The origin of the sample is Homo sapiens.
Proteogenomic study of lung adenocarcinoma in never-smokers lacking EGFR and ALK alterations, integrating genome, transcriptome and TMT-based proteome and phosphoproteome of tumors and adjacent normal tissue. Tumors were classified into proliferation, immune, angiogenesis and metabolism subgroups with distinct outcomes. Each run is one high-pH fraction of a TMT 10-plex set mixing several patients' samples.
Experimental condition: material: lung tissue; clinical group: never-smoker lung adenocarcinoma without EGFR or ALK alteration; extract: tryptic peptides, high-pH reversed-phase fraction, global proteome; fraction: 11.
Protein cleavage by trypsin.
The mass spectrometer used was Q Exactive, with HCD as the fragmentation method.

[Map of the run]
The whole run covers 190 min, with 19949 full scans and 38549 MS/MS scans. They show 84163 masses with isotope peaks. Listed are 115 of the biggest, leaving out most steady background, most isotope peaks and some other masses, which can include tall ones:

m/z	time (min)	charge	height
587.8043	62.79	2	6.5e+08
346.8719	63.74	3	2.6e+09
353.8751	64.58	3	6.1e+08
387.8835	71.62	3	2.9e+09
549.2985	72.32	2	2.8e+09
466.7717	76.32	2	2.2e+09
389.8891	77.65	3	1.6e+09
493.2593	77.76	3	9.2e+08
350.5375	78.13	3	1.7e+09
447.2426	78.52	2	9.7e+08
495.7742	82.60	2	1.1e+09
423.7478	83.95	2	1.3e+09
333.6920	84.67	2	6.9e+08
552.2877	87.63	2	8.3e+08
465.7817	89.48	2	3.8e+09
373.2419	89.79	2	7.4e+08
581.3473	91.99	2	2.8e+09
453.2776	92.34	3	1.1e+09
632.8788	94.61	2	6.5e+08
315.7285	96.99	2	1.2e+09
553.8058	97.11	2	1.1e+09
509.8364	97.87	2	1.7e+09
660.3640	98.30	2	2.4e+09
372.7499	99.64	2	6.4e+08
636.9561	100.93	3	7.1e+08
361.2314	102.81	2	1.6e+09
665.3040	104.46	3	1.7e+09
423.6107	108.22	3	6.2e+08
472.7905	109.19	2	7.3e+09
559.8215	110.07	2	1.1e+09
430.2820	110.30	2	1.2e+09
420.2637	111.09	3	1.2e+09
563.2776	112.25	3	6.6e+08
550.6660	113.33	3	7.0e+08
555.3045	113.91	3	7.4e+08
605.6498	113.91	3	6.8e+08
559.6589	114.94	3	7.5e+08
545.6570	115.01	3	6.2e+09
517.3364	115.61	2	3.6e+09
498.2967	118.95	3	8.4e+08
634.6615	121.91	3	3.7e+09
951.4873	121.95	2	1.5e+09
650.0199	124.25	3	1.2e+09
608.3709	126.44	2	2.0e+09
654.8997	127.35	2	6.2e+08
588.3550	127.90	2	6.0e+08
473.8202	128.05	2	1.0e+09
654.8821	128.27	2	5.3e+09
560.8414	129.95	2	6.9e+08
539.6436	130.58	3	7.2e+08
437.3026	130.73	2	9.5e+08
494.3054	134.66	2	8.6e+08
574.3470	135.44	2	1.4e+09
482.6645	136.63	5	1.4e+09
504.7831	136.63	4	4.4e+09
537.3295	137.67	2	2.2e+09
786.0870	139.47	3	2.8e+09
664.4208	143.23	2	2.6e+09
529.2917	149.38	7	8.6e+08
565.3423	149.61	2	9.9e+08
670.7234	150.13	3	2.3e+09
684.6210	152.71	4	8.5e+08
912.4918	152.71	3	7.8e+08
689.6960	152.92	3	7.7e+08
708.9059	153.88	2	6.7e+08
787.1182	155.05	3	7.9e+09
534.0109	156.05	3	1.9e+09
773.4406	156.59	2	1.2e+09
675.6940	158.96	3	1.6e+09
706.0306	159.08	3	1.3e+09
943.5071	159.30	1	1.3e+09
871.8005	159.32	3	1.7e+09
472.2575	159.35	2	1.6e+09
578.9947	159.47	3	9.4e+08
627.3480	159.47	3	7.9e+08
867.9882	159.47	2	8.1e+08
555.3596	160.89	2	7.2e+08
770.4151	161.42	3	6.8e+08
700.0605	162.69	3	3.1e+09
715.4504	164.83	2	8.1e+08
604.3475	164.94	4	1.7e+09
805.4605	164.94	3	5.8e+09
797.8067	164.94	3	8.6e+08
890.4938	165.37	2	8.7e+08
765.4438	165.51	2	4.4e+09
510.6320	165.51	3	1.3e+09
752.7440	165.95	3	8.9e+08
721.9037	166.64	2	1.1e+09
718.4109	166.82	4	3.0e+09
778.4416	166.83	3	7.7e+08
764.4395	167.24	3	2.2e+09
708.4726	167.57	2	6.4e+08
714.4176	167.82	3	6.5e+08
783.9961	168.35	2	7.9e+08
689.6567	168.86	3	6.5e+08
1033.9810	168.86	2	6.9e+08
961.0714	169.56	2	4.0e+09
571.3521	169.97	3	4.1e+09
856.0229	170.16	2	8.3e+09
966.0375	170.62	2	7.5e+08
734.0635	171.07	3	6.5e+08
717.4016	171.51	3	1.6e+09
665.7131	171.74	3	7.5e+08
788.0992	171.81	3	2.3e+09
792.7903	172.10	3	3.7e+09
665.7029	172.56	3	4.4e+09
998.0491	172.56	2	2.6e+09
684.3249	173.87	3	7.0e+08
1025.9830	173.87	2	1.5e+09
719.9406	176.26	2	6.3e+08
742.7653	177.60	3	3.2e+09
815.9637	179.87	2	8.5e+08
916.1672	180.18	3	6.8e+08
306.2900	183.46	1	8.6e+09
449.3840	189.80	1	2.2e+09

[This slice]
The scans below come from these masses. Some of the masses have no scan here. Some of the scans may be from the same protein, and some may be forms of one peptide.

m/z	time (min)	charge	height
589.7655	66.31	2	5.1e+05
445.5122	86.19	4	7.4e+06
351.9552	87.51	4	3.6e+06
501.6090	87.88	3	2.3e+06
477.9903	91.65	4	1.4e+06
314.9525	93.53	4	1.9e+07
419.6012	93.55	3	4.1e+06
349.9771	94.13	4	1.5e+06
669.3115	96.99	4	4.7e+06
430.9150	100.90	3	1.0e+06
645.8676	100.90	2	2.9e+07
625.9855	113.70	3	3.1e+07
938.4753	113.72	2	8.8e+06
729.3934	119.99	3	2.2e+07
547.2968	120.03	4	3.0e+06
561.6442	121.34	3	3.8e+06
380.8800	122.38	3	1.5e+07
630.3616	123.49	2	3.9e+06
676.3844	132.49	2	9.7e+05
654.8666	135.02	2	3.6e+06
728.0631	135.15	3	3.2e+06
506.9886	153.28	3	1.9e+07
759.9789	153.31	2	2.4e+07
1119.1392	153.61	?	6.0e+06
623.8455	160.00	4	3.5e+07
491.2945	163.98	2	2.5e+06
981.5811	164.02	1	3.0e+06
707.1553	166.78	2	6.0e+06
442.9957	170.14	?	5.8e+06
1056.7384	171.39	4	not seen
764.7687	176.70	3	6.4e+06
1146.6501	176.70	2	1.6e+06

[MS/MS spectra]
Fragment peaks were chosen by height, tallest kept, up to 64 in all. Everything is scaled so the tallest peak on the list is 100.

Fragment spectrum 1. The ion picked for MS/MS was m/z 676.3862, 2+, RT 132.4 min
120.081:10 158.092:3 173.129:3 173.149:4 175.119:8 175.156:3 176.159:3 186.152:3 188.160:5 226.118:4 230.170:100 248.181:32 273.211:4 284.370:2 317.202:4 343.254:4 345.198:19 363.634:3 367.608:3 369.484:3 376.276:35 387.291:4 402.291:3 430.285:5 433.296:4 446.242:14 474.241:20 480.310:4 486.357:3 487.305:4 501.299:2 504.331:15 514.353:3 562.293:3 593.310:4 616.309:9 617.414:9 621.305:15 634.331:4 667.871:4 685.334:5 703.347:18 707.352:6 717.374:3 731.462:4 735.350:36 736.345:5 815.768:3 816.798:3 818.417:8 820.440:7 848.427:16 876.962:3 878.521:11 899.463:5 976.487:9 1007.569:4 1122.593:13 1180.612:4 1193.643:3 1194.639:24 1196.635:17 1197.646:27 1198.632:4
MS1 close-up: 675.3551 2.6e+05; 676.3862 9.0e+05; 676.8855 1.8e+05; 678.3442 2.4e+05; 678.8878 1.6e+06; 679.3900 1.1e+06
Rank 1: (tmt)-DEFNLQK(tmt) (secure, 99%)
Protein: ER membrane protein complex subunit 1 (EMC1, Q8N766)
Marked peaks:
| m/z | ion |
|---|---|
| 376.276 | y1 |
| 504.331 | y2 |
| 617.414 | y3 |
| 731.462 | y4 |
| 878.521 | y5 |
| 1007.569 | y6 |
| 345.198 | b1 |
| 474.241 | b2 |
| 621.305 | b3 |
| 735.350 | b4 |
| 848.427 | b5 |
| 976.487 | b6 |
| 487.305 | y2-NH3 |
| 317.202 | a1 |
| 446.242 | a2 |
| 593.310 | a3 |
| 707.352 | a4 |
| 820.440 | a5 |
| 667.871 | precursor-NH3 2+ |
| 120.081 | immonium F |
| 230.170 | whole tag |

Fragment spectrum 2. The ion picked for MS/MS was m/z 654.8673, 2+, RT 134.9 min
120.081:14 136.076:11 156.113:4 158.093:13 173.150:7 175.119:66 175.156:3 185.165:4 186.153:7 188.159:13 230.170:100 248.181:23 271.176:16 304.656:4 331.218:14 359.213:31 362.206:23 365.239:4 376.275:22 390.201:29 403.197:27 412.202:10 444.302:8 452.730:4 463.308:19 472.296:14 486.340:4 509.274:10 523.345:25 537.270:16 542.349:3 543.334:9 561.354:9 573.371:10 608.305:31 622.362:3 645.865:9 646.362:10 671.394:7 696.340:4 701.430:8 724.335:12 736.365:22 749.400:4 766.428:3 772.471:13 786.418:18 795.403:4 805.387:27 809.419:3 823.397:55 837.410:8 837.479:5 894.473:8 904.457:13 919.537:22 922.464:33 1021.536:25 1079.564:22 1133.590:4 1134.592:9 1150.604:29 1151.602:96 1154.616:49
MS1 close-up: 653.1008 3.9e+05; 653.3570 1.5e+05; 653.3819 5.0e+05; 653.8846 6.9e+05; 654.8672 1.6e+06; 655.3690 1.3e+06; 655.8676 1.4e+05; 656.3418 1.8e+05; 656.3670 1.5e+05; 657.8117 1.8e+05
Rank 1: (tmt)-C(cam)FAQSVVLR (secure, 99%)
Protein: Protein misato homolog 1 (MSTO1, Q9BUK6)
Marked peaks:
| m/z | ion |
|---|---|
| 175.119 | y1 |
| 486.340 | y4 |
| 573.371 | y5 |
| 701.430 | y6 |
| 772.471 | y7 |
| 919.537 | y8 |
| 390.201 | b1 |
| 537.270 | b2 |
| 608.305 | b3 |
| 736.365 | b4 |
| 823.397 | b5 |
| 922.464 | b6 |
| 1021.536 | b7 |
| 158.093 | y1-NH3 |
| 271.176 | y2-NH3 |
| 805.387 | b5-H2O |
| 904.457 | b6-H2O |
| 362.206 | a1 |
| 509.274 | a2 |
| 795.403 | a5 |
| 894.473 | a6 |
| 645.865 | precursor-H2O 2+ |
| 646.362 | precursor-NH3 2+ |
| 120.081 | immonium F |
| 230.170 | whole tag |

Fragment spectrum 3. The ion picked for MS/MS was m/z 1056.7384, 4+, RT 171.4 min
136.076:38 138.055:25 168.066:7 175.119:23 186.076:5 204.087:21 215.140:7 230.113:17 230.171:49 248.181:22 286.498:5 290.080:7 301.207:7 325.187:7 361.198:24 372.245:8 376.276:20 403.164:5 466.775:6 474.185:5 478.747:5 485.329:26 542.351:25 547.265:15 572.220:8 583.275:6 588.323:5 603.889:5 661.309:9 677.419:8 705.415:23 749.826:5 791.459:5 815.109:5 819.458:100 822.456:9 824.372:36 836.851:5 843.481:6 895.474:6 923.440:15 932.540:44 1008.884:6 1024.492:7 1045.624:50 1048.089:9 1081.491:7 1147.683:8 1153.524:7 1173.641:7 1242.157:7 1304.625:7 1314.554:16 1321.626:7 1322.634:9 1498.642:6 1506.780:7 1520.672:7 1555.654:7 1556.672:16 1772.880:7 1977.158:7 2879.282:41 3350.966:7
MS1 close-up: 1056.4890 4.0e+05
Rank 1: (tmt)-AALGYNILTQEDAQSVYDASYYGGQC(cam)ETVYNGEWR at M+3 (favoured, 70%) / (tmt)-AALGYNILTQEDAQ(deam)SVYDASYYGGQC(cam)ETVYNGEWR at M+2 (outside chance, 10%) / (tmt)-AALGYNILTQ(deam)EDAQSVYDASYYGGQC(cam)ETVYNGEWR at M+2 (outside chance, 10%)
Either deamidation, or the instrument picked a heavier isotope.
Protein: Complement component C8 alpha chain (C8A, P07357)
Marked peaks (first sequence):
| m/z | ion |
|---|---|
| 175.119 | y1 |
| 361.198 | y2 |
| 547.265 | y4 |
| 661.309 | y5 |
| 824.372 | y6 |
| 923.440 | y7 |
| 1024.492 | y8 |
| 1153.524 | y9 |
| 1498.642 | y12 |
| 749.826 | y12 2+ |
| 1555.654 | y13 |
| 301.207 | b1 |
| 372.245 | b2 |
| 485.329 | b3 |
| 542.351 | b4 |
| 705.415 | b5 |
| 819.458 | b6 |
| 932.540 | b7 |
| 1045.624 | b8 |
| 677.419 | a5 |
| 791.459 | a6 |
| 215.140 | internal LT |
| 230.113 | internal TQ |
| 290.080 | internal C(cam)E |
| 474.185 | internal TQED |
| 136.076 | immonium Y |
| 230.171 | whole tag |

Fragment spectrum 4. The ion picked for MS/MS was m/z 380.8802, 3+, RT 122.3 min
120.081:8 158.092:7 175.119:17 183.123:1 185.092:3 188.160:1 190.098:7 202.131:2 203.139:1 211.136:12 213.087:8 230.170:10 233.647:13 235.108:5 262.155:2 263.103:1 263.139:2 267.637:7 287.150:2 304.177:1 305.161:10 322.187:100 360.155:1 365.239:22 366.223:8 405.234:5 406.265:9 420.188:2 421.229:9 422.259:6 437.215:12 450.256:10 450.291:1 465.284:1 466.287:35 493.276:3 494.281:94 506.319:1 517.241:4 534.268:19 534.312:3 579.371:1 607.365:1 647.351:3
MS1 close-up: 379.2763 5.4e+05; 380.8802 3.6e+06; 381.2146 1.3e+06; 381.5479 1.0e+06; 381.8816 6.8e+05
Rank 1: (tmt)-TYLPDFR (secure, 99%)
Protein: GDP-L-fucose synthase (GFUS, Q13630)
Marked peaks:
| m/z | ion |
|---|---|
| 175.119 | y1 |
| 322.187 | y2 |
| 437.215 | y3 |
| 534.268 | y4 |
| 267.637 | y4 2+ |
| 647.351 | y5 |
| 494.281 | b2 |
| 607.365 | b3 |
| 158.092 | y1-NH3 |
| 304.177 | y2-H2O |
| 305.161 | y2-NH3 |
| 420.188 | y3-NH3 |
| 517.241 | y4-NH3 |
| 466.287 | a2 |
| 579.371 | a3 |
| 185.092 | internal PD-CO |
| 213.087 | internal PD |
| 235.108 | internal DF-CO |
| 263.103 | internal DF |
| 360.155 | internal PDF |
| 120.081 | immonium F |
| 230.170 | whole tag |

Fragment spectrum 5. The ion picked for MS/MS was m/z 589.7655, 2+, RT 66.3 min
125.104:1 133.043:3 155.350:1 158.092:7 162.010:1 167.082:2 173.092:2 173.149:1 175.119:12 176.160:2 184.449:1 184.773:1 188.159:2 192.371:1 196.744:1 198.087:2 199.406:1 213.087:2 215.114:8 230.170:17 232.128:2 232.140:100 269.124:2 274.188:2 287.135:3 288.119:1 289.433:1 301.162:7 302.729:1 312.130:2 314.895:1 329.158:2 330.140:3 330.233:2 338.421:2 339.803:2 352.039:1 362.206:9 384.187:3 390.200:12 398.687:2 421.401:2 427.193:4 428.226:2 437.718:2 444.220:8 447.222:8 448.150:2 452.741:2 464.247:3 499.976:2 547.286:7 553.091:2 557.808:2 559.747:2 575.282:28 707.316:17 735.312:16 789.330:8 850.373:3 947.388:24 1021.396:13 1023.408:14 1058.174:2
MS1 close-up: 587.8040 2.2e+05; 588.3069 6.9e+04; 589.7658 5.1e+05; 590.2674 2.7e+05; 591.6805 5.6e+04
Rank 1: (tmt)-C(cam)GQC(cam)PDGR (secure, 99%)
Protein: Agrin (AGRN, O00468)
Marked peaks:
| m/z | ion |
|---|---|
| 175.119 | y1 |
| 232.140 | y2 |
| 444.220 | y4 |
| 789.330 | y7 |
| 390.200 | b1 |
| 447.222 | b2 |
| 575.282 | b3 |
| 735.312 | b4 |
| 947.388 | b6 |
| 158.092 | y1-NH3 |
| 215.114 | y2-NH3 |
| 329.158 | y3-H2O |
| 330.140 | y3-NH3 |
| 427.193 | y4-NH3 |
| 362.206 | a1 |
| 547.286 | a3 |
| 707.316 | a4 |
| 213.087 | internal PD |
| 133.043 | immonium C(cam) |
| 230.170 | whole tag |

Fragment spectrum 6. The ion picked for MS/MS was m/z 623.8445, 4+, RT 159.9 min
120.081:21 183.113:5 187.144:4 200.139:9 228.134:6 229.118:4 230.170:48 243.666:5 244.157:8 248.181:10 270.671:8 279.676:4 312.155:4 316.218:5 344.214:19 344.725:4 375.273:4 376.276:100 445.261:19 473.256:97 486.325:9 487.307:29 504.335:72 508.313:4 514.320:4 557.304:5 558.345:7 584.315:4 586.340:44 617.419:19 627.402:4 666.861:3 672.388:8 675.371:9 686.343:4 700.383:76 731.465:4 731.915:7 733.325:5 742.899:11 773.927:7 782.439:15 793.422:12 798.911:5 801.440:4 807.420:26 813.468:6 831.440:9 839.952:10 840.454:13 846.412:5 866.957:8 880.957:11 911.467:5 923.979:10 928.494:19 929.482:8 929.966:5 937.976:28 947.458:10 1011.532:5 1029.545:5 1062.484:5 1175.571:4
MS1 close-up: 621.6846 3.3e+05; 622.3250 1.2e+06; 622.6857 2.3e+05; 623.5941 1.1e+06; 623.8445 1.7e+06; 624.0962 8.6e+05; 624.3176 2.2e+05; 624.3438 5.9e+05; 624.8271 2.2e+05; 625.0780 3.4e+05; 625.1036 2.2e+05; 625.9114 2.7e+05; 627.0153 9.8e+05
Rank 1: (tmt)-NEINIDTLARDEFNLQK(tmt) at M+1 (secure, 99%)
Protein: ER membrane protein complex subunit 1 (EMC1, Q8N766)
Marked peaks:
| m/z | ion |
|---|---|
| 376.276 | y1 |
| 504.335 | y2 |
| 617.419 | y3 |
| 731.465 | y4 |
| 675.371 | y9 2+ |
| 731.915 | y10 2+ |
| 782.439 | y11 2+ |
| 839.952 | y12 2+ |
| 344.214 | b1 |
| 473.256 | b2 |
| 586.340 | b3 |
| 700.383 | b4 |
| 813.468 | b5 |
| 928.494 | b6 |
| 1029.545 | b7 |
| 742.899 | b11 2+ |
| 807.420 | b12 2+ |
| 880.957 | b13 2+ |
| 937.976 | b14 2+ |
| 486.325 | y2-H2O |
| 487.307 | y2-NH3 |
| 244.157 | y2-NH3 2+ |
| 666.861 | y9-NH3 2+ |
| 773.927 | y11-NH3 2+ |
| 831.440 | y12-NH3 2+ |
| 911.467 | b6-NH3 |
| 1011.532 | b7-H2O |
| 798.911 | b12-NH3 2+ |
| 316.218 | a1 |
| 445.261 | a2 |
| 558.345 | a3 |
| 672.388 | a4 |
| 200.139 | internal IN-CO |
| 228.134 | internal IN |
| 229.118 | internal ID |
| 120.081 | immonium F |
| 230.170 | whole tag |
| 840.454 | y12 2+ isotope |

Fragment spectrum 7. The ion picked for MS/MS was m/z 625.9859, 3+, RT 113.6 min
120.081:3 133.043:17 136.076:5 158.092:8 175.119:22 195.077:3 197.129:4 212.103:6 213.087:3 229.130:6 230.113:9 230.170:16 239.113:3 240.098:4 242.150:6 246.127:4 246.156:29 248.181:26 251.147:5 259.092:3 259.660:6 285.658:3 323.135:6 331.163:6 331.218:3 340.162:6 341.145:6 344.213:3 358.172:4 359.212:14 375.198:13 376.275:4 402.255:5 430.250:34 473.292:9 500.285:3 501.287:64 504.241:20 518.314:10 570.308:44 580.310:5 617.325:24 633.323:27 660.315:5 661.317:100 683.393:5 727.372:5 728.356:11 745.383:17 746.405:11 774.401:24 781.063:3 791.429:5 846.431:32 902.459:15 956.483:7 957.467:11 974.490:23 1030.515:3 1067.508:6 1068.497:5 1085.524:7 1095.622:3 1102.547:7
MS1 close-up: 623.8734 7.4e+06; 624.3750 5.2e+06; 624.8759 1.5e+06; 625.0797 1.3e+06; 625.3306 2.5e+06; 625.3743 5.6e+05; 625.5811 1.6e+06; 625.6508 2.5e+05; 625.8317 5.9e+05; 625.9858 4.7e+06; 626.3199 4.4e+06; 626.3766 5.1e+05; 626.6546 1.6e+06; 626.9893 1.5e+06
Rank 1: (tmt)-EAAC(cam)LQQTQIEEAR (secure, 99%)
Protein: Agrin (AGRN, O00468)
Marked peaks:
| m/z | ion |
|---|---|
| 175.119 | y1 |
| 246.156 | y2 |
| 375.198 | y3 |
| 504.241 | y4 |
| 617.325 | y5 |
| 745.383 | y6 |
| 846.431 | y7 |
| 974.490 | y8 |
| 1102.547 | y9 |
| 359.212 | b1 |
| 430.250 | b2 |
| 501.287 | b3 |
| 661.317 | b4 |
| 774.401 | b5 |
| 902.459 | b6 |
| 1030.515 | b7 |
| 158.092 | y1-NH3 |
| 229.130 | y2-NH3 |
| 358.172 | y3-NH3 |
| 727.372 | y6-H2O |
| 728.356 | y6-NH3 |
| 956.483 | y8-H2O |
| 957.467 | y8-NH3 |
| 1085.524 | y9-NH3 |
| 331.218 | a1 |
| 402.255 | a2 |
| 473.292 | a3 |
| 633.323 | a4 |
| 746.405 | a5 |
| 212.103 | internal QT-H2O |
| 230.113 | internal QT |
| 242.150 | internal LQ |
| 259.092 | internal EE |
| 133.043 | immonium C(cam) |
| 230.170 | whole tag |

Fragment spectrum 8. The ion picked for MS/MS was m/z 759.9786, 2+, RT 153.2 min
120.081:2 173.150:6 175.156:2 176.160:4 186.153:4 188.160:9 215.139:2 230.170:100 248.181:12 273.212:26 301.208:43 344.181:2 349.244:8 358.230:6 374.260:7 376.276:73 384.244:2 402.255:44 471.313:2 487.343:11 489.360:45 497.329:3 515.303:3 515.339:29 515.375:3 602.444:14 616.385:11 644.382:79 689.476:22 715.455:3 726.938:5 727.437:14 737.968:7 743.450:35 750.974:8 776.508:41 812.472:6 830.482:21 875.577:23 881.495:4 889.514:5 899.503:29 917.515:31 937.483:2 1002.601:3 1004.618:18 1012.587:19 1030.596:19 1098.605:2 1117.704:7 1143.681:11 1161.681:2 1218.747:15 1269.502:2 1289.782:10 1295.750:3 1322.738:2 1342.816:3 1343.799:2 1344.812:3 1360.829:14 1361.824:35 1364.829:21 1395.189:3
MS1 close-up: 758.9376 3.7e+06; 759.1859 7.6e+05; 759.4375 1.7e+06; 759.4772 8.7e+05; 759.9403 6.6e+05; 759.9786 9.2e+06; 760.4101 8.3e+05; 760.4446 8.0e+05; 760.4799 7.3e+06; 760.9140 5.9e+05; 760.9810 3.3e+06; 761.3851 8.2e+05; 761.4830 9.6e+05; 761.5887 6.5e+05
Rank 1: (tmt)-ATLEVSSIIK(tmt) (secure, 99%)
Protein: ADP-ribosylation factor GTPase-activating protein 3 (ARFGAP3, Q9NP61)
Marked peaks:
| m/z | ion |
|---|---|
| 376.276 | y1 |
| 489.360 | y2 |
| 602.444 | y3 |
| 689.476 | y4 |
| 776.508 | y5 |
| 875.577 | y6 |
| 1004.618 | y7 |
| 1117.704 | y8 |
| 1218.747 | y9 |
| 301.208 | b1 |
| 402.255 | b2 |
| 515.339 | b3 |
| 644.382 | b4 |
| 743.450 | b5 |
| 830.482 | b6 |
| 917.515 | b7 |
| 1030.596 | b8 |
| 1143.681 | b9 |
| 384.244 | b2-H2O |
| 497.329 | b3-H2O |
| 812.472 | b6-H2O |
| 899.503 | b7-H2O |
| 1012.587 | b8-H2O |
| 273.212 | a1 |
| 374.260 | a2 |
| 487.343 | a3 |
| 616.385 | a4 |
| 715.455 | a5 |
| 889.514 | a7 |
| 1002.601 | a8 |
| 750.974 | precursor-H2O 2+ |
| 215.139 | internal TL |
| 344.181 | internal TLE |
| 230.170 | whole tag |

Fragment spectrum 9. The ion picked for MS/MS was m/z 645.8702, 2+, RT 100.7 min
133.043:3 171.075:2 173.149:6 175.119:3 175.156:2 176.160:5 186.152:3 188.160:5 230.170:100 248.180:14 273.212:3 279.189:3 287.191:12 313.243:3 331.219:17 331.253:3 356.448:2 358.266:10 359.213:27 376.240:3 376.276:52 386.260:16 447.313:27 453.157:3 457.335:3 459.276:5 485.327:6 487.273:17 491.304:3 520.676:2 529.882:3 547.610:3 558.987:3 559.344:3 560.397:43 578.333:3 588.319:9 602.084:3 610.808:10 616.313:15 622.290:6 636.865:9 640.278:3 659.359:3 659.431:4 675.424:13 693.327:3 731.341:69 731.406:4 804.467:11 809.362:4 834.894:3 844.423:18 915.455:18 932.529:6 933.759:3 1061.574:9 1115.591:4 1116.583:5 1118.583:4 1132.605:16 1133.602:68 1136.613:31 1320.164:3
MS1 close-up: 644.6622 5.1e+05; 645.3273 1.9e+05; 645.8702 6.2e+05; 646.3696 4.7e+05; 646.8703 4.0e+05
Rank 1: (tmt)-EQEDLAK(tmt) (secure, 99%)
Protein: ADP-ribosylation factor GTPase-activating protein 3 (ARFGAP3, Q9NP61) (or a close relative)
Marked peaks:
| m/z | ion |
|---|---|
| 376.276 | y1 |
| 447.313 | y2 |
| 560.397 | y3 |
| 675.424 | y4 |
| 804.467 | y5 |
| 932.529 | y6 |
| 359.213 | b1 |
| 487.273 | b2 |
| 616.313 | b3 |
| 731.341 | b4 |
| 844.423 | b5 |
| 915.455 | b6 |
| 358.266 | y1-H2O |
| 331.219 | a1 |
| 459.276 | a2 |
| 588.319 | a3 |
| 636.865 | precursor-H2O 2+ |
| 230.170 | whole tag |

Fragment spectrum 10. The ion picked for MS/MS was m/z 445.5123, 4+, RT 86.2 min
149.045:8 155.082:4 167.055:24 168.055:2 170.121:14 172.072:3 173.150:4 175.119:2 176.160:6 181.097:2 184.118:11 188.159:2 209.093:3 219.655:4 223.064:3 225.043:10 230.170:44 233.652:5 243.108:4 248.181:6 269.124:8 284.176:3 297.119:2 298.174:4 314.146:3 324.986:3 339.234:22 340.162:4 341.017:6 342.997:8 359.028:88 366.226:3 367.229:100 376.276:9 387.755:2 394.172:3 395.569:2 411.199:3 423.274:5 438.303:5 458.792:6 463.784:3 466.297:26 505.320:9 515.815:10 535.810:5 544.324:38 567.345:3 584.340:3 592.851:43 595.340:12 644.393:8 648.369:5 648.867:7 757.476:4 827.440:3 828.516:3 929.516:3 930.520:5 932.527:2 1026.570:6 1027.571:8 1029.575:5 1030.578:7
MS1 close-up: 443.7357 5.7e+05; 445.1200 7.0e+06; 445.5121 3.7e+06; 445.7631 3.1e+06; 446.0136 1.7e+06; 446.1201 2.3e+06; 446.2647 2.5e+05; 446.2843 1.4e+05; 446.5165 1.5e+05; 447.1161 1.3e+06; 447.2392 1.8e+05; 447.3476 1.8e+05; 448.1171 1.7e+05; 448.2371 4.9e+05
Rank 1: (tmt)-HVEPGNAAIREK(tmt) (secure, 99%)
Protein: Hydroxyacylglutathione hydrolase, mitochondrial (HAGH, Q16775)
Marked peaks:
| m/z | ion |
|---|---|
| 376.276 | y1 |
| 505.320 | y2 |
| 387.755 | y4 2+ |
| 423.274 | y5 2+ |
| 458.792 | y6 2+ |
| 515.815 | y7 2+ |
| 544.324 | y8 2+ |
| 592.851 | y9 2+ |
| 395.569 | y9 3+ |
| 367.229 | b1 |
| 184.118 | b1 2+ |
| 466.297 | b2 |
| 233.652 | b2 2+ |
| 595.340 | b3 |
| 298.174 | b3 2+ |
| 644.393 | y3-NH3 |
| 757.476 | y4-NH3 |
| 828.516 | y5-NH3 |
| 535.810 | y8-NH3 2+ |
| 584.340 | y9-NH3 2+ |
| 648.369 | y10-H2O 2+ |
| 339.234 | a1 |
| 438.303 | a2 |
| 567.345 | a3 |
| 155.082 | internal PG |
| 172.072 | internal GN |
| 243.108 | internal GNA |
| 269.124 | internal PGN |
| 314.146 | internal GNAA |
| 340.162 | internal PGNA |
| 411.199 | internal PGNAA |
| 230.170 | whole tag |
| 648.867 | y10-H2O 2+ isotope |

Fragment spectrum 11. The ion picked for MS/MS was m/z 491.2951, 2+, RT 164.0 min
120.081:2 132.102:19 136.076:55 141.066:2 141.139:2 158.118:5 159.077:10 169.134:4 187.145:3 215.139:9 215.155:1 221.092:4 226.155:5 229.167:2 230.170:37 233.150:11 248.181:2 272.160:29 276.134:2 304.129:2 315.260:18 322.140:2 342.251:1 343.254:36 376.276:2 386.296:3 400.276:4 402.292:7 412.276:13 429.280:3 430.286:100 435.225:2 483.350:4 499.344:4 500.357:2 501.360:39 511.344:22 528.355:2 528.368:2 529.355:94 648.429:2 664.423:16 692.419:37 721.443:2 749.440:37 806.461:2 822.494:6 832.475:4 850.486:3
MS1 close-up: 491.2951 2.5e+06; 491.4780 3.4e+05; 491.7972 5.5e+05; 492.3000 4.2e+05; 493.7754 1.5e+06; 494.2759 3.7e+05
Rank 1: (tmt)-ISVYGTL (secure, 99%)
Protein: Sialidase-1 (NEU1, Q99519)
Marked peaks:
| m/z | ion |
|---|---|
| 132.102 | y1 |
| 233.150 | y2 |
| 343.254 | b1 |
| 430.286 | b2 |
| 529.355 | b3 |
| 692.419 | b4 |
| 749.440 | b5 |
| 850.486 | b6 |
| 215.139 | y2-H2O |
| 272.160 | y3-H2O |
| 435.225 | y4-H2O |
| 412.276 | b2-H2O |
| 511.344 | b3-H2O |
| 832.475 | b6-H2O |
| 315.260 | a1 |
| 402.292 | a2 |
| 501.360 | a3 |
| 664.423 | a4 |
| 721.443 | a5 |
| 822.494 | a6 |
| 141.066 | internal GT-H2O |
| 159.077 | internal GT |
| 221.092 | internal YG |
| 304.129 | internal YGT-H2O |
| 322.140 | internal YGT |
| 136.076 | immonium Y |
| 230.170 | whole tag |

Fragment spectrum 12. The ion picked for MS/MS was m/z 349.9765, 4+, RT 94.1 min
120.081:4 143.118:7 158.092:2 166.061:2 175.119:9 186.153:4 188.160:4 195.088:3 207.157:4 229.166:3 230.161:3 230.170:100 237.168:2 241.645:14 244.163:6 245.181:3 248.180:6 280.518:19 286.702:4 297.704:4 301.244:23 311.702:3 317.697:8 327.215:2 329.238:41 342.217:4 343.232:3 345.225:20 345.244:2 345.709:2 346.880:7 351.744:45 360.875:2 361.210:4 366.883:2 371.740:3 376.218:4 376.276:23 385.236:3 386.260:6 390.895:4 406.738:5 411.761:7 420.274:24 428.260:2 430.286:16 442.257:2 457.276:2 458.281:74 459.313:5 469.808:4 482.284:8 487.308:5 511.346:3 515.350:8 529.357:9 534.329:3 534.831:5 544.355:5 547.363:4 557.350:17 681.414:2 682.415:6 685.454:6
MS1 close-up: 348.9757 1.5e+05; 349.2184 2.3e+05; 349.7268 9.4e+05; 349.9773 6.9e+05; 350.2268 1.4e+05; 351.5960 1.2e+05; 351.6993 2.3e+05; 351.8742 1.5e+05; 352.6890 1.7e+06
Rank 1: (tmt)-VEVHGLRK(tmt) at M+1 (secure, 99%)
Protein: WD repeat-containing protein 81 (WDR81, Q562E7)
Marked peaks:
| m/z | ion |
|---|---|
| 376.276 | y1 |
| 351.744 | y4 2+ |
| 420.274 | y5 2+ |
| 280.518 | y5 3+ |
| 469.808 | y6 2+ |
| 534.329 | y7 2+ |
| 329.238 | b1 |
| 458.281 | b2 |
| 557.350 | b3 |
| 376.218 | b5 2+ |
| 515.350 | y2-NH3 |
| 685.454 | y4-NH3 |
| 343.232 | y4-NH3 2+ |
| 411.761 | y5-NH3 2+ |
| 301.244 | a1 |
| 430.286 | a2 |
| 529.357 | a3 |
| 345.225 | precursor-H2O 4+ |
| 195.088 | internal HG |
| 327.215 | internal GLR |
| 230.170 | whole tag |
| 534.831 | y7 2+ isotope |

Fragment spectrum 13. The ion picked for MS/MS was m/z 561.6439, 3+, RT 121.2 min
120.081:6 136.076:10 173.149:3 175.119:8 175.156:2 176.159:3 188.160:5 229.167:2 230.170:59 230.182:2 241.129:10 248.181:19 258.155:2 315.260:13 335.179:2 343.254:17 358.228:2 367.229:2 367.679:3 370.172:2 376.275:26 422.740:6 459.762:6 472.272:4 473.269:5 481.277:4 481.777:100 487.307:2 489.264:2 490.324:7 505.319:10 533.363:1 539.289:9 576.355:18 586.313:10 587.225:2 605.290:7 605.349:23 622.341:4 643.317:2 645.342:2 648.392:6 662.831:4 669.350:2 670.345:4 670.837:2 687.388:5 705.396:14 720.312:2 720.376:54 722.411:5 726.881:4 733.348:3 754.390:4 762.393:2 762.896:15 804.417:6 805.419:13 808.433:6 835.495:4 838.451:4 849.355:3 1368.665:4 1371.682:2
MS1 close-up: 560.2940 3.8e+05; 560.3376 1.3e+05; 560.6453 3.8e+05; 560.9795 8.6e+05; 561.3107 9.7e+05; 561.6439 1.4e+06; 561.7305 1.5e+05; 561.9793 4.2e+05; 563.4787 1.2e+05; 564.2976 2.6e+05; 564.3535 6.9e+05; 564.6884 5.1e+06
Rank 1: (tmt)-LFDDTREAEK(tmt) at M+1 (secure, 99%)
Protein: Rab3 GTPase-activating protein catalytic subunit (RAB3GAP1, Q15042)
Marked peaks:
| m/z | ion |
|---|---|
| 376.275 | y1 |
| 505.319 | y2 |
| 576.355 | y3 |
| 705.396 | y4 |
| 481.777 | y6 2+ |
| 539.289 | y7 2+ |
| 343.254 | b1 |
| 490.324 | b2 |
| 605.349 | b3 |
| 720.376 | b4 |
| 489.264 | b6 2+ |
| 487.307 | y2-H2O |
| 687.388 | y4-H2O |
| 422.740 | y5-NH3 2+ |
| 315.260 | a1 |
| 258.155 | internal TR |
| 120.081 | immonium F |
| 230.170 | whole tag |

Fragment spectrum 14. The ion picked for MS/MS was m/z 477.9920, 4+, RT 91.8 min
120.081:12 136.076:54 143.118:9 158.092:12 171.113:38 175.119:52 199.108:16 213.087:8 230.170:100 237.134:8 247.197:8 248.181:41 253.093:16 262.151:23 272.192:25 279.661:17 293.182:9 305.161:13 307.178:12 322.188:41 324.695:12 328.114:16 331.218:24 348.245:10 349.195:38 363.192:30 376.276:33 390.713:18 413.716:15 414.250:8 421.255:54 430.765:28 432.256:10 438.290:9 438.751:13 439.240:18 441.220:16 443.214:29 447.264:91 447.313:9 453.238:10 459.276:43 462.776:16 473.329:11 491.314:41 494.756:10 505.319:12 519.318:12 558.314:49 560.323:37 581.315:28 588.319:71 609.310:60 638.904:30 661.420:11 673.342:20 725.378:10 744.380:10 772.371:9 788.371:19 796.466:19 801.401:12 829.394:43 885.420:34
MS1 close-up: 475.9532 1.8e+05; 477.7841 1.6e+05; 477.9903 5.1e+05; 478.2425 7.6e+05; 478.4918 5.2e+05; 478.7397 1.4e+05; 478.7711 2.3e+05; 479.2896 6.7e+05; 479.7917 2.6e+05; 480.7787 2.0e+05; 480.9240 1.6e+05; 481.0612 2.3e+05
Rank 1: (tmt)-TQEHTPTPDDHVFR (secure, 99%)
Protein: Inactive carboxypeptidase-like protein X2 (CPXM2, Q8N436)
Marked peaks:
| m/z | ion |
|---|---|
| 175.119 | y1 |
| 322.188 | y2 |
| 421.255 | y3 |
| 558.314 | y4 |
| 279.661 | y4 2+ |
| 673.342 | y5 |
| 788.371 | y6 |
| 885.420 | y7 |
| 443.214 | y7 2+ |
| 331.218 | b1 |
| 459.276 | b2 |
| 588.319 | b3 |
| 725.378 | b4 |
| 363.192 | b4 2+ |
| 413.716 | b5 2+ |
| 158.092 | y1-NH3 |
| 305.161 | y2-NH3 |
| 453.238 | b6-H2O 2+ |
| 560.323 | a3 |
| 328.114 | internal PDD |
| 120.081 | immonium F |
| 230.170 | whole tag |

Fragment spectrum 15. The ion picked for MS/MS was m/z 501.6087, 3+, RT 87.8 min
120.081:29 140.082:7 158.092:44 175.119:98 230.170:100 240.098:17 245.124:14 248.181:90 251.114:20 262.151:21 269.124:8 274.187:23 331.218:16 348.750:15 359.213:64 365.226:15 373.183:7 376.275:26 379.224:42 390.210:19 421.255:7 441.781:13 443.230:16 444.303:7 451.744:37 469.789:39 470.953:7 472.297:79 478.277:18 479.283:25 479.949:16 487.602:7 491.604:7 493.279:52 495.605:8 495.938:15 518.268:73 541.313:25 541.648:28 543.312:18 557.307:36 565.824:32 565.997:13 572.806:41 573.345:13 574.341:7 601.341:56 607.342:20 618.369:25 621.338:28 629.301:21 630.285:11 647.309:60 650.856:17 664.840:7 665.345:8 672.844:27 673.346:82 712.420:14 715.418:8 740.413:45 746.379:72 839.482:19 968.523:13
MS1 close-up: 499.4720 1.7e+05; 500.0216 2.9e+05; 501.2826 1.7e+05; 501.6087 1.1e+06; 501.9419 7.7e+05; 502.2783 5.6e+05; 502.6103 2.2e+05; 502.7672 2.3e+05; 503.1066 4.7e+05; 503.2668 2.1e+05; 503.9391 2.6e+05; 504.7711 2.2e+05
Rank 1: (tmt)-ELERVEQQSR (secure, 99%)
Protein: Protein adenylyltransferase SelO, mitochondrial (SELENOO, Q9BVL4)
Marked peaks:
| m/z | ion |
|---|---|
| 175.119 | y1 |
| 262.151 | y2 |
| 390.210 | y3 |
| 518.268 | y4 |
| 647.309 | y5 |
| 746.379 | y6 |
| 451.744 | y7 2+ |
| 572.806 | y9 2+ |
| 359.213 | b1 |
| 472.297 | b2 |
| 601.341 | b3 |
| 379.224 | b4 2+ |
| 493.279 | b6 2+ |
| 557.307 | b7 2+ |
| 621.338 | b8 2+ |
| 158.092 | y1-NH3 |
| 245.124 | y2-NH3 |
| 373.183 | y3-NH3 |
| 629.301 | y5-H2O |
| 630.285 | y5-NH3 |
| 443.230 | y7-NH3 2+ |
| 740.413 | b4-NH3 |
| 839.482 | b5-NH3 |
| 968.523 | b6-NH3 |
| 331.218 | a1 |
| 444.303 | a2 |
| 573.345 | a3 |
| 495.605 | precursor-H2O 3+ |
| 495.938 | precursor-NH3 3+ |
| 230.170 | whole tag |

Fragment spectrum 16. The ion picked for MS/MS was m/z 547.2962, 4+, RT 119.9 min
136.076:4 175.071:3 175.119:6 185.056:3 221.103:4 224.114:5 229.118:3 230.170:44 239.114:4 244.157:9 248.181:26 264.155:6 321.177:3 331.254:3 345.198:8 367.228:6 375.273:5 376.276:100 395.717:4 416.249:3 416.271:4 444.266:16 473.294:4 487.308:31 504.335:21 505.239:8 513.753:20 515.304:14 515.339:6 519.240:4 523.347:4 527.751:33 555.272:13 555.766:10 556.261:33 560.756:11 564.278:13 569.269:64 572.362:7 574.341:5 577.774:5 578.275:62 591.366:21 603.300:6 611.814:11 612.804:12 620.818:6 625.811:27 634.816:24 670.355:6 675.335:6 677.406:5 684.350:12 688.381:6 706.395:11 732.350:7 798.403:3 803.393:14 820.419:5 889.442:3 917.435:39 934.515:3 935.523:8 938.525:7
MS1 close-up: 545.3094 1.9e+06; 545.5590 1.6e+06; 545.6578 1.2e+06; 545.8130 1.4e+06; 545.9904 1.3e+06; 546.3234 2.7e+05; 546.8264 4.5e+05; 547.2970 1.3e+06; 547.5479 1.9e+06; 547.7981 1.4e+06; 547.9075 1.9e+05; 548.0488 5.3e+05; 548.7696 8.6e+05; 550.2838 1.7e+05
Rank 1: (tmt)-DVAC(cam)GANHTLVLDSQK(tmt) (secure, 99%)
Protein: Protein RCC2 (RCC2, Q9P258)
Marked peaks:
| m/z | ion |
|---|---|
| 376.276 | y1 |
| 504.335 | y2 |
| 591.366 | y3 |
| 706.395 | y4 |
| 345.198 | b1 |
| 444.266 | b2 |
| 515.304 | b3 |
| 675.335 | b4 |
| 732.350 | b5 |
| 803.393 | b6 |
| 917.435 | b7 |
| 527.751 | b8 2+ |
| 578.275 | b9 2+ |
| 634.816 | b10 2+ |
| 684.350 | b11 2+ |
| 798.403 | b13 2+ |
| 244.157 | y2-NH3 2+ |
| 574.341 | y3-NH3 |
| 688.381 | y4-H2O |
| 519.240 | b8-NH3 2+ |
| 569.269 | b9-H2O 2+ |
| 625.811 | b10-H2O 2+ |
| 416.271 | a2 |
| 487.308 | a3 |
| 889.442 | a7 |
| 221.103 | internal HT-H2O |
| 229.118 | internal LD |
| 239.114 | internal HT |
| 230.170 | whole tag |

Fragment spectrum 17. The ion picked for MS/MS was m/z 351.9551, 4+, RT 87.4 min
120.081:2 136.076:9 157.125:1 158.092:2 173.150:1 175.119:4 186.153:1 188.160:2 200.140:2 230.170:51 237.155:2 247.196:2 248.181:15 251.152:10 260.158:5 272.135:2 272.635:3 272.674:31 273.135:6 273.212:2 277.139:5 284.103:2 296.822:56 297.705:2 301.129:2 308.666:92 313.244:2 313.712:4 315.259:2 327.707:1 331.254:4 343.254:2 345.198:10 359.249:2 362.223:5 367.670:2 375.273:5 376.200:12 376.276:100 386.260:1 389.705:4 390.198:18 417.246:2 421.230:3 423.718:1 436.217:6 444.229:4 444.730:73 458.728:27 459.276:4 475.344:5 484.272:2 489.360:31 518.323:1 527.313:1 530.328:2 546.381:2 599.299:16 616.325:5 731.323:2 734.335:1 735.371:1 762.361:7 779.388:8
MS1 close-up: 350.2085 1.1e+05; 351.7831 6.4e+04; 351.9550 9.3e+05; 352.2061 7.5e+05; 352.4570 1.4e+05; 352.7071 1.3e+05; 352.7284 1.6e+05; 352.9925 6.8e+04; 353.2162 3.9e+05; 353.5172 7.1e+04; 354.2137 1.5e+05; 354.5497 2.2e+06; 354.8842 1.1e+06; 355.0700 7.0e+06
Rank 1: (tmt)-DRDYHLK(tmt) (secure, 99%)
Protein: Phosphatidylinositol 3,4,5-trisphosphate-dependent Rac exchanger 1 protein (PREX1, Q8TCU6)
Marked peaks:
| m/z | ion |
|---|---|
| 376.276 | y1 |
| 489.360 | y2 |
| 313.712 | y3 2+ |
| 345.198 | b1 |
| 251.152 | b2 2+ |
| 616.325 | b3 |
| 308.666 | b3 2+ |
| 779.388 | b4 |
| 390.198 | b4 2+ |
| 458.728 | b5 2+ |
| 359.249 | y1-NH3 |
| 484.272 | b2-NH3 |
| 599.299 | b3-NH3 |
| 762.361 | b4-NH3 |
| 272.135 | internal RD |
| 273.135 | internal YH-CO |
| 301.129 | internal YH |
| 136.076 | immonium Y |
| 230.170 | whole tag |

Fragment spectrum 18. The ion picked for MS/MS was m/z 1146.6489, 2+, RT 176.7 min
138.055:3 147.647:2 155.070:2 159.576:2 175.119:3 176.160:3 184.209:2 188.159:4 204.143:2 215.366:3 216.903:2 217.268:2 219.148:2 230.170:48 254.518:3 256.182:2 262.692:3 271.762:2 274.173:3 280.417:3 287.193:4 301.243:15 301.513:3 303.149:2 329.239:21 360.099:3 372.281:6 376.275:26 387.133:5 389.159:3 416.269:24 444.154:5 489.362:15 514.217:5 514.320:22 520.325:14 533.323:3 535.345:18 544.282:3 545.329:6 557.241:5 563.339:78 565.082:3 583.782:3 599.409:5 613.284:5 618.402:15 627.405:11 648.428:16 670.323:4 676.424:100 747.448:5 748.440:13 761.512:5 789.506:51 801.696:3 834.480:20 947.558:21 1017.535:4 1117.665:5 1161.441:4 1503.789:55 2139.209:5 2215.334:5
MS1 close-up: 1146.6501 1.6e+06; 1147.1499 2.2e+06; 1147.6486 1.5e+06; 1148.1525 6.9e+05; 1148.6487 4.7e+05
Rank 1: (tmt)-VSFLIPEC(cam)GILSEELK(tmt) (secure, 99%)
Protein: Ribonuclease P protein subunit p40 (RPP40, O75818)
Marked peaks:
| m/z | ion |
|---|---|
| 376.275 | y1 |
| 489.362 | y2 |
| 618.402 | y3 |
| 747.448 | y4 |
| 834.480 | y5 |
| 947.558 | y6 |
| 1117.665 | y8 |
| 1503.789 | y11 |
| 329.239 | b1 |
| 416.269 | b2 |
| 563.339 | b3 |
| 676.424 | b4 |
| 789.506 | b5 |
| 545.329 | b3-H2O |
| 301.243 | a1 |
| 535.345 | a3 |
| 648.428 | a4 |
| 761.512 | a5 |
| 387.133 | internal PEC(cam) |
| 444.154 | internal PEC(cam)G |
| 557.241 | internal PEC(cam)GI |
| 670.323 | internal PEC(cam)GIL |
| 230.170 | whole tag |

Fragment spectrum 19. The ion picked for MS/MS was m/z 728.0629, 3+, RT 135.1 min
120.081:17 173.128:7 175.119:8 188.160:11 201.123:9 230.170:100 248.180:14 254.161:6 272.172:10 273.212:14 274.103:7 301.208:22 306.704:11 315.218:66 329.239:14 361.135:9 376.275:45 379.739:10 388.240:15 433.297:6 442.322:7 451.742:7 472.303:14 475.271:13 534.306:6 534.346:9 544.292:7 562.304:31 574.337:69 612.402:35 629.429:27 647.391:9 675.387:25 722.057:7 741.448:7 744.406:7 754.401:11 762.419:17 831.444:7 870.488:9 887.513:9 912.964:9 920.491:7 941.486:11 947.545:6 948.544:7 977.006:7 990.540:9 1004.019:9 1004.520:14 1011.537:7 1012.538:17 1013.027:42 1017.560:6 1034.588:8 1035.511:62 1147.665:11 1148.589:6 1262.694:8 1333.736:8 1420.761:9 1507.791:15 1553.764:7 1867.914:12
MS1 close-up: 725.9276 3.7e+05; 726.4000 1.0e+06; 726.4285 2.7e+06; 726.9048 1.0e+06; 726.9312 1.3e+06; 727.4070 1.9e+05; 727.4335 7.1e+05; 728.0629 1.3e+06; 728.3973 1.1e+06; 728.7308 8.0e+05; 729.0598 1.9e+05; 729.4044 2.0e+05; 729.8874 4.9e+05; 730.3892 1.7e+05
Rank 1: (tmt)-ASSSISSADLFEEPRK(tmt) (secure, 99%)
Protein: ADP-ribosylation factor GTPase-activating protein 3 (ARFGAP3, Q9NP61)
Marked peaks:
| m/z | ion |
|---|---|
| 376.275 | y1 |
| 629.429 | y3 |
| 315.218 | y3 2+ |
| 379.739 | y4 2+ |
| 887.513 | y5 |
| 1034.588 | y6 |
| 1147.665 | y7 |
| 574.337 | y7 2+ |
| 1262.694 | y8 |
| 1333.736 | y9 |
| 1420.761 | y10 |
| 1507.791 | y11 |
| 754.401 | y11 2+ |
| 941.486 | y15 2+ |
| 301.208 | b1 |
| 388.240 | b2 |
| 475.271 | b3 |
| 562.304 | b4 |
| 675.387 | b5 |
| 762.419 | b6 |
| 920.491 | b8 |
| 1035.511 | b9 |
| 1148.589 | b10 |
| 1553.764 | b13 |
| 612.402 | y3-NH3 |
| 306.704 | y3-NH3 2+ |
| 741.448 | y4-NH3 |
| 870.488 | y5-NH3 |
| 1017.560 | y6-NH3 |
| 544.292 | b4-H2O |
| 744.406 | b6-H2O |
| 831.444 | b7-H2O |
| 273.212 | a1 |
| 534.306 | a4 |
| 647.391 | a5 |
| 722.057 | precursor-H2O 3+ |
| 173.128 | internal SI-CO |
| 201.123 | internal SI |
| 254.161 | internal PR |
| 274.103 | internal SAD |
| 361.135 | internal SSAD |
| 120.081 | immonium F |
| 230.170 | whole tag |

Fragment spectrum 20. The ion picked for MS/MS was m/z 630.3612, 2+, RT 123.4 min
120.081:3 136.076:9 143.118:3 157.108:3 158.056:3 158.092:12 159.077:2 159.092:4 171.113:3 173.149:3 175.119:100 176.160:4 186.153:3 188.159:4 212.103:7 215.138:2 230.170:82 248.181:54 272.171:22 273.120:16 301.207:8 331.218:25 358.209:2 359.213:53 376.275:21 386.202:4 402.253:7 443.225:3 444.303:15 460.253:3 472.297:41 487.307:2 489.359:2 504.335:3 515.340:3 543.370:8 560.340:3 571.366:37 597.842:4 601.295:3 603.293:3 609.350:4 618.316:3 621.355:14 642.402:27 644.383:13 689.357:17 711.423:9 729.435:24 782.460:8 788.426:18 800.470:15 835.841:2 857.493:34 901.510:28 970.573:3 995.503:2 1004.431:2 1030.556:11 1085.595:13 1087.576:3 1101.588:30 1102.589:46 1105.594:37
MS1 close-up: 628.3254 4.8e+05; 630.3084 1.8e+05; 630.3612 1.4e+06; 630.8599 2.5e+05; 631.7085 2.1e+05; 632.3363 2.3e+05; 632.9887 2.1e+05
Rank 1: (tmt)-ELVASAGLDR (secure, 99%)
Protein: WD repeat-containing protein 48 (WDR48, Q8TAF3)
Marked peaks:
| m/z | ion |
|---|---|
| 175.119 | y1 |
| 460.253 | y4 |
| 618.316 | y6 |
| 689.357 | y7 |
| 788.426 | y8 |
| 901.510 | y9 |
| 359.213 | b1 |
| 472.297 | b2 |
| 571.366 | b3 |
| 642.402 | b4 |
| 729.435 | b5 |
| 800.470 | b6 |
| 857.493 | b7 |
| 970.573 | b8 |
| 1085.595 | b9 |
| 157.108 | y1-H2O |
| 158.092 | y1-NH3 |
| 273.120 | y2-NH3 |
| 386.202 | y3-NH3 |
| 443.225 | y4-NH3 |
| 601.295 | y6-NH3 |
| 711.423 | b5-H2O |
| 782.460 | b6-H2O |
| 331.218 | a1 |
| 444.303 | a2 |
| 543.370 | a3 |
| 621.355 | precursor-H2O 2+ |
| 143.118 | internal VA-CO |
| 159.077 | internal AS |
| 171.113 | internal VA |
| 230.170 | whole tag |

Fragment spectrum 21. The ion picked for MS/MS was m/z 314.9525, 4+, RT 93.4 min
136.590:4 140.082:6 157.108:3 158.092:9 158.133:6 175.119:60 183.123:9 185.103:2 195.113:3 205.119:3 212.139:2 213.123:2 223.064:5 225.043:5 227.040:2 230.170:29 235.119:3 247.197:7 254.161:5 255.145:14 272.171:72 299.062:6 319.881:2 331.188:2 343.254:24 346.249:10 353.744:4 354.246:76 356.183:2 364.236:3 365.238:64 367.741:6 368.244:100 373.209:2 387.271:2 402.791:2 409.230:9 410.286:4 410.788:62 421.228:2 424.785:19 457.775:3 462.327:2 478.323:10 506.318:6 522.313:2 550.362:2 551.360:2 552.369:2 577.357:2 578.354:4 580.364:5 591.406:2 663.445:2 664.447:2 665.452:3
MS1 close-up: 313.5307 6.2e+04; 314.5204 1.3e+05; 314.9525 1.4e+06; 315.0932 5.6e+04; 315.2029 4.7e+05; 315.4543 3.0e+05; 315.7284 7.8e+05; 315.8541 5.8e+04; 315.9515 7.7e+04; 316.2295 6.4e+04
Rank 1: (tmt)-LRVHLHPR (probable, 95%)
Protein: Protein misato homolog 1 (MSTO1, Q9BUK6)
Marked peaks:
| m/z | ion |
|---|---|
| 175.119 | y1 |
| 272.171 | y2 |
| 136.590 | y2 2+ |
| 409.230 | y3 |
| 205.119 | y3 2+ |
| 522.313 | y4 |
| 457.775 | y7 2+ |
| 343.254 | b1 |
| 368.244 | b4 2+ |
| 424.785 | b5 2+ |
| 157.108 | y1-H2O |
| 158.092 | y1-NH3 |
| 254.161 | y2-H2O |
| 255.145 | y2-NH3 |
| 235.119 | internal HP |
| 506.318 | internal RVHL |
| 230.170 | whole tag |

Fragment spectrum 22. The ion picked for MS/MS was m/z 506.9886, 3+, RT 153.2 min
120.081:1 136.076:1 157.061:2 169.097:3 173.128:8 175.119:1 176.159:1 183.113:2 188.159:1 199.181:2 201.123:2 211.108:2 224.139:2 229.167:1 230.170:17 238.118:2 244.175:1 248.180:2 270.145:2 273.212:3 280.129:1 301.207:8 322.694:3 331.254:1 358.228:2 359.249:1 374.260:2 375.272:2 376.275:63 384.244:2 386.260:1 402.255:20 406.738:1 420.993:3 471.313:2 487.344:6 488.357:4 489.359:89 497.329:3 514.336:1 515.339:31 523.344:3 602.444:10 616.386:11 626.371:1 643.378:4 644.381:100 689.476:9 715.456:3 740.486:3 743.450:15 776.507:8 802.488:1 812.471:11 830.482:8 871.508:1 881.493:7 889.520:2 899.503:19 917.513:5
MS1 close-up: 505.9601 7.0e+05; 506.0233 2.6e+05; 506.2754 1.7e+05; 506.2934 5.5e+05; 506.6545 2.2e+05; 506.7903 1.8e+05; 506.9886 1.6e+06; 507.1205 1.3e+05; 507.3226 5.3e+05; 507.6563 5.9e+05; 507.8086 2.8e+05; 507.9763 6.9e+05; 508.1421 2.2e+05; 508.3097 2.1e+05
Same neutral mass as scan 8, at another charge and at about the same time. Shared peaks include scan 8's b5, b6, b7, y1, y2, y3, y4 and y5.
Rank 1: (tmt)-ATLEVSSIIK(tmt) (secure, 99%)
Protein: ADP-ribosylation factor GTPase-activating protein 3 (ARFGAP3, Q9NP61)
Marked peaks:
| m/z | ion |
|---|---|
| 376.275 | y1 |
| 489.359 | y2 |
| 602.444 | y3 |
| 689.476 | y4 |
| 776.507 | y5 |
| 301.207 | b1 |
| 402.255 | b2 |
| 515.339 | b3 |
| 644.381 | b4 |
| 743.450 | b5 |
| 830.482 | b6 |
| 917.513 | b7 |
| 359.249 | y1-NH3 |
| 384.244 | b2-H2O |
| 497.329 | b3-H2O |
| 626.371 | b4-H2O |
| 812.471 | b6-H2O |
| 899.503 | b7-H2O |
| 273.212 | a1 |
| 374.260 | a2 |
| 487.344 | a3 |
| 616.386 | a4 |
| 715.456 | a5 |
| 802.488 | a6 |
| 889.520 | a7 |
| 173.128 | internal SI-CO |
| 183.113 | internal SI-H2O |
| 201.123 | internal SI |
| 230.170 | whole tag |

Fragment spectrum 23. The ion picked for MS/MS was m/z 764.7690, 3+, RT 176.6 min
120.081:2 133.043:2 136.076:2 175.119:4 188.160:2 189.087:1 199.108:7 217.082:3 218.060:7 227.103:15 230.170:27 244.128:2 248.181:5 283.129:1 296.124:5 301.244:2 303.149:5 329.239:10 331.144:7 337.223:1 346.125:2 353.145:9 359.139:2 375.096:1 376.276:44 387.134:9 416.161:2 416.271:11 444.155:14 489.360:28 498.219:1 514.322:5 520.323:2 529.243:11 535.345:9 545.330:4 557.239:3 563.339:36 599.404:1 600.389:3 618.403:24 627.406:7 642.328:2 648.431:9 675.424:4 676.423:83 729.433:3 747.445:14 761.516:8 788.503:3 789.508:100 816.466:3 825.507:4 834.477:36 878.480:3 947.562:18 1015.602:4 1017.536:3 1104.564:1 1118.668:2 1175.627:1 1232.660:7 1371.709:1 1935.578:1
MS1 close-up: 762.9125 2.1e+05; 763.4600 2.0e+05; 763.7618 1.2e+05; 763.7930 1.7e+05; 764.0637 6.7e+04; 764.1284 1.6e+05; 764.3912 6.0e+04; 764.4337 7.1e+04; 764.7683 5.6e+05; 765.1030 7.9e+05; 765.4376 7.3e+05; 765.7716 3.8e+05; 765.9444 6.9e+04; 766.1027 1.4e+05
The same neutral mass as scan 18, in a different charge state and at about the same time. Shared peaks include scan 18's b4, b5, y1, y2, y3, y4, y5 and y6.
Rank 1: (tmt)-VSFLIPEC(cam)GILSEELK(tmt) (secure, 99%)
Protein: Ribonuclease P protein subunit p40 (RPP40, O75818)
Marked peaks:
| m/z | ion |
|---|---|
| 376.276 | y1 |
| 489.360 | y2 |
| 618.403 | y3 |
| 747.445 | y4 |
| 834.477 | y5 |
| 947.562 | y6 |
| 329.239 | b1 |
| 416.271 | b2 |
| 563.339 | b3 |
| 676.423 | b4 |
| 789.508 | b5 |
| 1015.602 | b7 |
| 1175.627 | b8 |
| 1232.660 | b9 |
| 600.389 | y3-H2O |
| 729.433 | y4-H2O |
| 816.466 | y5-H2O |
| 545.330 | b3-H2O |
| 301.244 | a1 |
| 535.345 | a3 |
| 648.431 | a4 |
| 761.516 | a5 |
| 189.087 | internal SE-CO |
| 199.108 | internal PE-CO |
| 217.082 | internal SE |
| 218.060 | internal C(cam)G |
| 227.103 | internal PE |
| 331.144 | internal C(cam)GI |
| 346.125 | internal SEE |
| 387.134 | internal PEC(cam) |
| 444.155 | internal PEC(cam)G |
| 557.239 | internal PEC(cam)GI |
| 120.081 | immonium F |
| 133.043 | immonium C(cam) |
| 230.170 | whole tag |

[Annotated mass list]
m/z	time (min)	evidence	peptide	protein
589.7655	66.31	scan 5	(tmt)-C(cam)GQC(cam)PDGR	AGRN
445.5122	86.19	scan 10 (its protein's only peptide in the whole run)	(tmt)-HVEPGNAAIREK(tmt)	HAGH (rests on one peptide)
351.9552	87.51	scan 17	(tmt)-DRDYHLK(tmt)	PREX1
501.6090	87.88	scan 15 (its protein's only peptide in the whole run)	(tmt)-ELERVEQQSR	SELENOO (rests on one peptide)
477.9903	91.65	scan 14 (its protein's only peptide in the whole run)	(tmt)-TQEHTPTPDDHVFR	CPXM2 (rests on one peptide)
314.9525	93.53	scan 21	(tmt)-LRVHLHPR	MSTO1
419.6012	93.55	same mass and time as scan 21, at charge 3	(tmt)-LRVHLHPR	MSTO1
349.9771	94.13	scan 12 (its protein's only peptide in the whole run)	(tmt)-VEVHGLRK(tmt) at M+1	WDR81 (rests on one peptide)
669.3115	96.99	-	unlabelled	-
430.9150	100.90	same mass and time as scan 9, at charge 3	(tmt)-EQEDLAK(tmt)	ARFGAP3 (or a close relative)
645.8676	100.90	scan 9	(tmt)-EQEDLAK(tmt)	ARFGAP3 (or a close relative)
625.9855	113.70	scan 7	(tmt)-EAAC(cam)LQQTQIEEAR	AGRN
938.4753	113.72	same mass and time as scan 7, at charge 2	(tmt)-EAAC(cam)LQQTQIEEAR	AGRN
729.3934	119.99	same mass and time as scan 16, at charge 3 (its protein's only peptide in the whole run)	(tmt)-DVAC(cam)GANHTLVLDSQK(tmt)	RCC2 (rests on one peptide)
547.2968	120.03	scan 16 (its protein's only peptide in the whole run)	(tmt)-DVAC(cam)GANHTLVLDSQK(tmt)	RCC2 (rests on one peptide)
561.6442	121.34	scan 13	(tmt)-LFDDTREAEK(tmt) at M+1	RAB3GAP1
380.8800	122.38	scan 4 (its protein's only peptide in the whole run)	(tmt)-TYLPDFR	GFUS (rests on one peptide)
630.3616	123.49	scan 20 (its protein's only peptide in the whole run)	(tmt)-ELVASAGLDR	WDR48 (rests on one peptide)
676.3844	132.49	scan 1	(tmt)-DEFNLQK(tmt)	EMC1
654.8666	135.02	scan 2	(tmt)-C(cam)FAQSVVLR	MSTO1
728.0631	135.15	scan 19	(tmt)-ASSSISSADLFEEPRK(tmt)	ARFGAP3
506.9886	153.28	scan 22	(tmt)-ATLEVSSIIK(tmt)	ARFGAP3
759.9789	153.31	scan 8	(tmt)-ATLEVSSIIK(tmt)	ARFGAP3
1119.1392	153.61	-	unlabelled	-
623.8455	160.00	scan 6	(tmt)-NEINIDTLARDEFNLQK(tmt) at M+1	EMC1
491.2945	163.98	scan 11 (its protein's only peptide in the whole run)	(tmt)-ISVYGTL	NEU1 (rests on one peptide)
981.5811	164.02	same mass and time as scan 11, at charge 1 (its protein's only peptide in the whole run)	(tmt)-ISVYGTL	NEU1 (rests on one peptide)
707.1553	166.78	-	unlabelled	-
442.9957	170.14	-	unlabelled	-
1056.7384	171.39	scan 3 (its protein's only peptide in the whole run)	(tmt)-AALGYNILTQEDAQSVYDASYYGGQC(cam)ETVYNGEWR at M+3 (uncertain)	C8A (rests on one peptide)
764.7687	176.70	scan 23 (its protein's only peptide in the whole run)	(tmt)-VSFLIPEC(cam)GILSEELK(tmt)	RPP40 (rests on one peptide)
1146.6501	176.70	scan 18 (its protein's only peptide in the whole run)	(tmt)-VSFLIPEC(cam)GILSEELK(tmt)	RPP40 (rests on one peptide)

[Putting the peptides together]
- Scans 1 and 6: 2 peptides of ER membrane protein complex subunit 1 (EMC1, Q8N766). These scans cover residues 518-534 of its 993 residues.
- Scans 2 and 21: 2 peptides of Protein misato homolog 1 (MSTO1, Q9BUK6). These scans cover residues 168-175 and 411-419 of its 570 residues.
- Scans 5 and 7: 2 peptides of Agrin (AGRN, O00468). These scans cover residues 647-660 and 877-884 of its 2068 residues.
- Scans 8, 9, 19 and 22: 3 peptides of ADP-ribosylation factor GTPase-activating protein 3 (ARFGAP3, Q9NP61). These scans cover residues 206-215, 257-263 and 452-467 of its 516 residues. 1 of the peptides could also come from a close relative.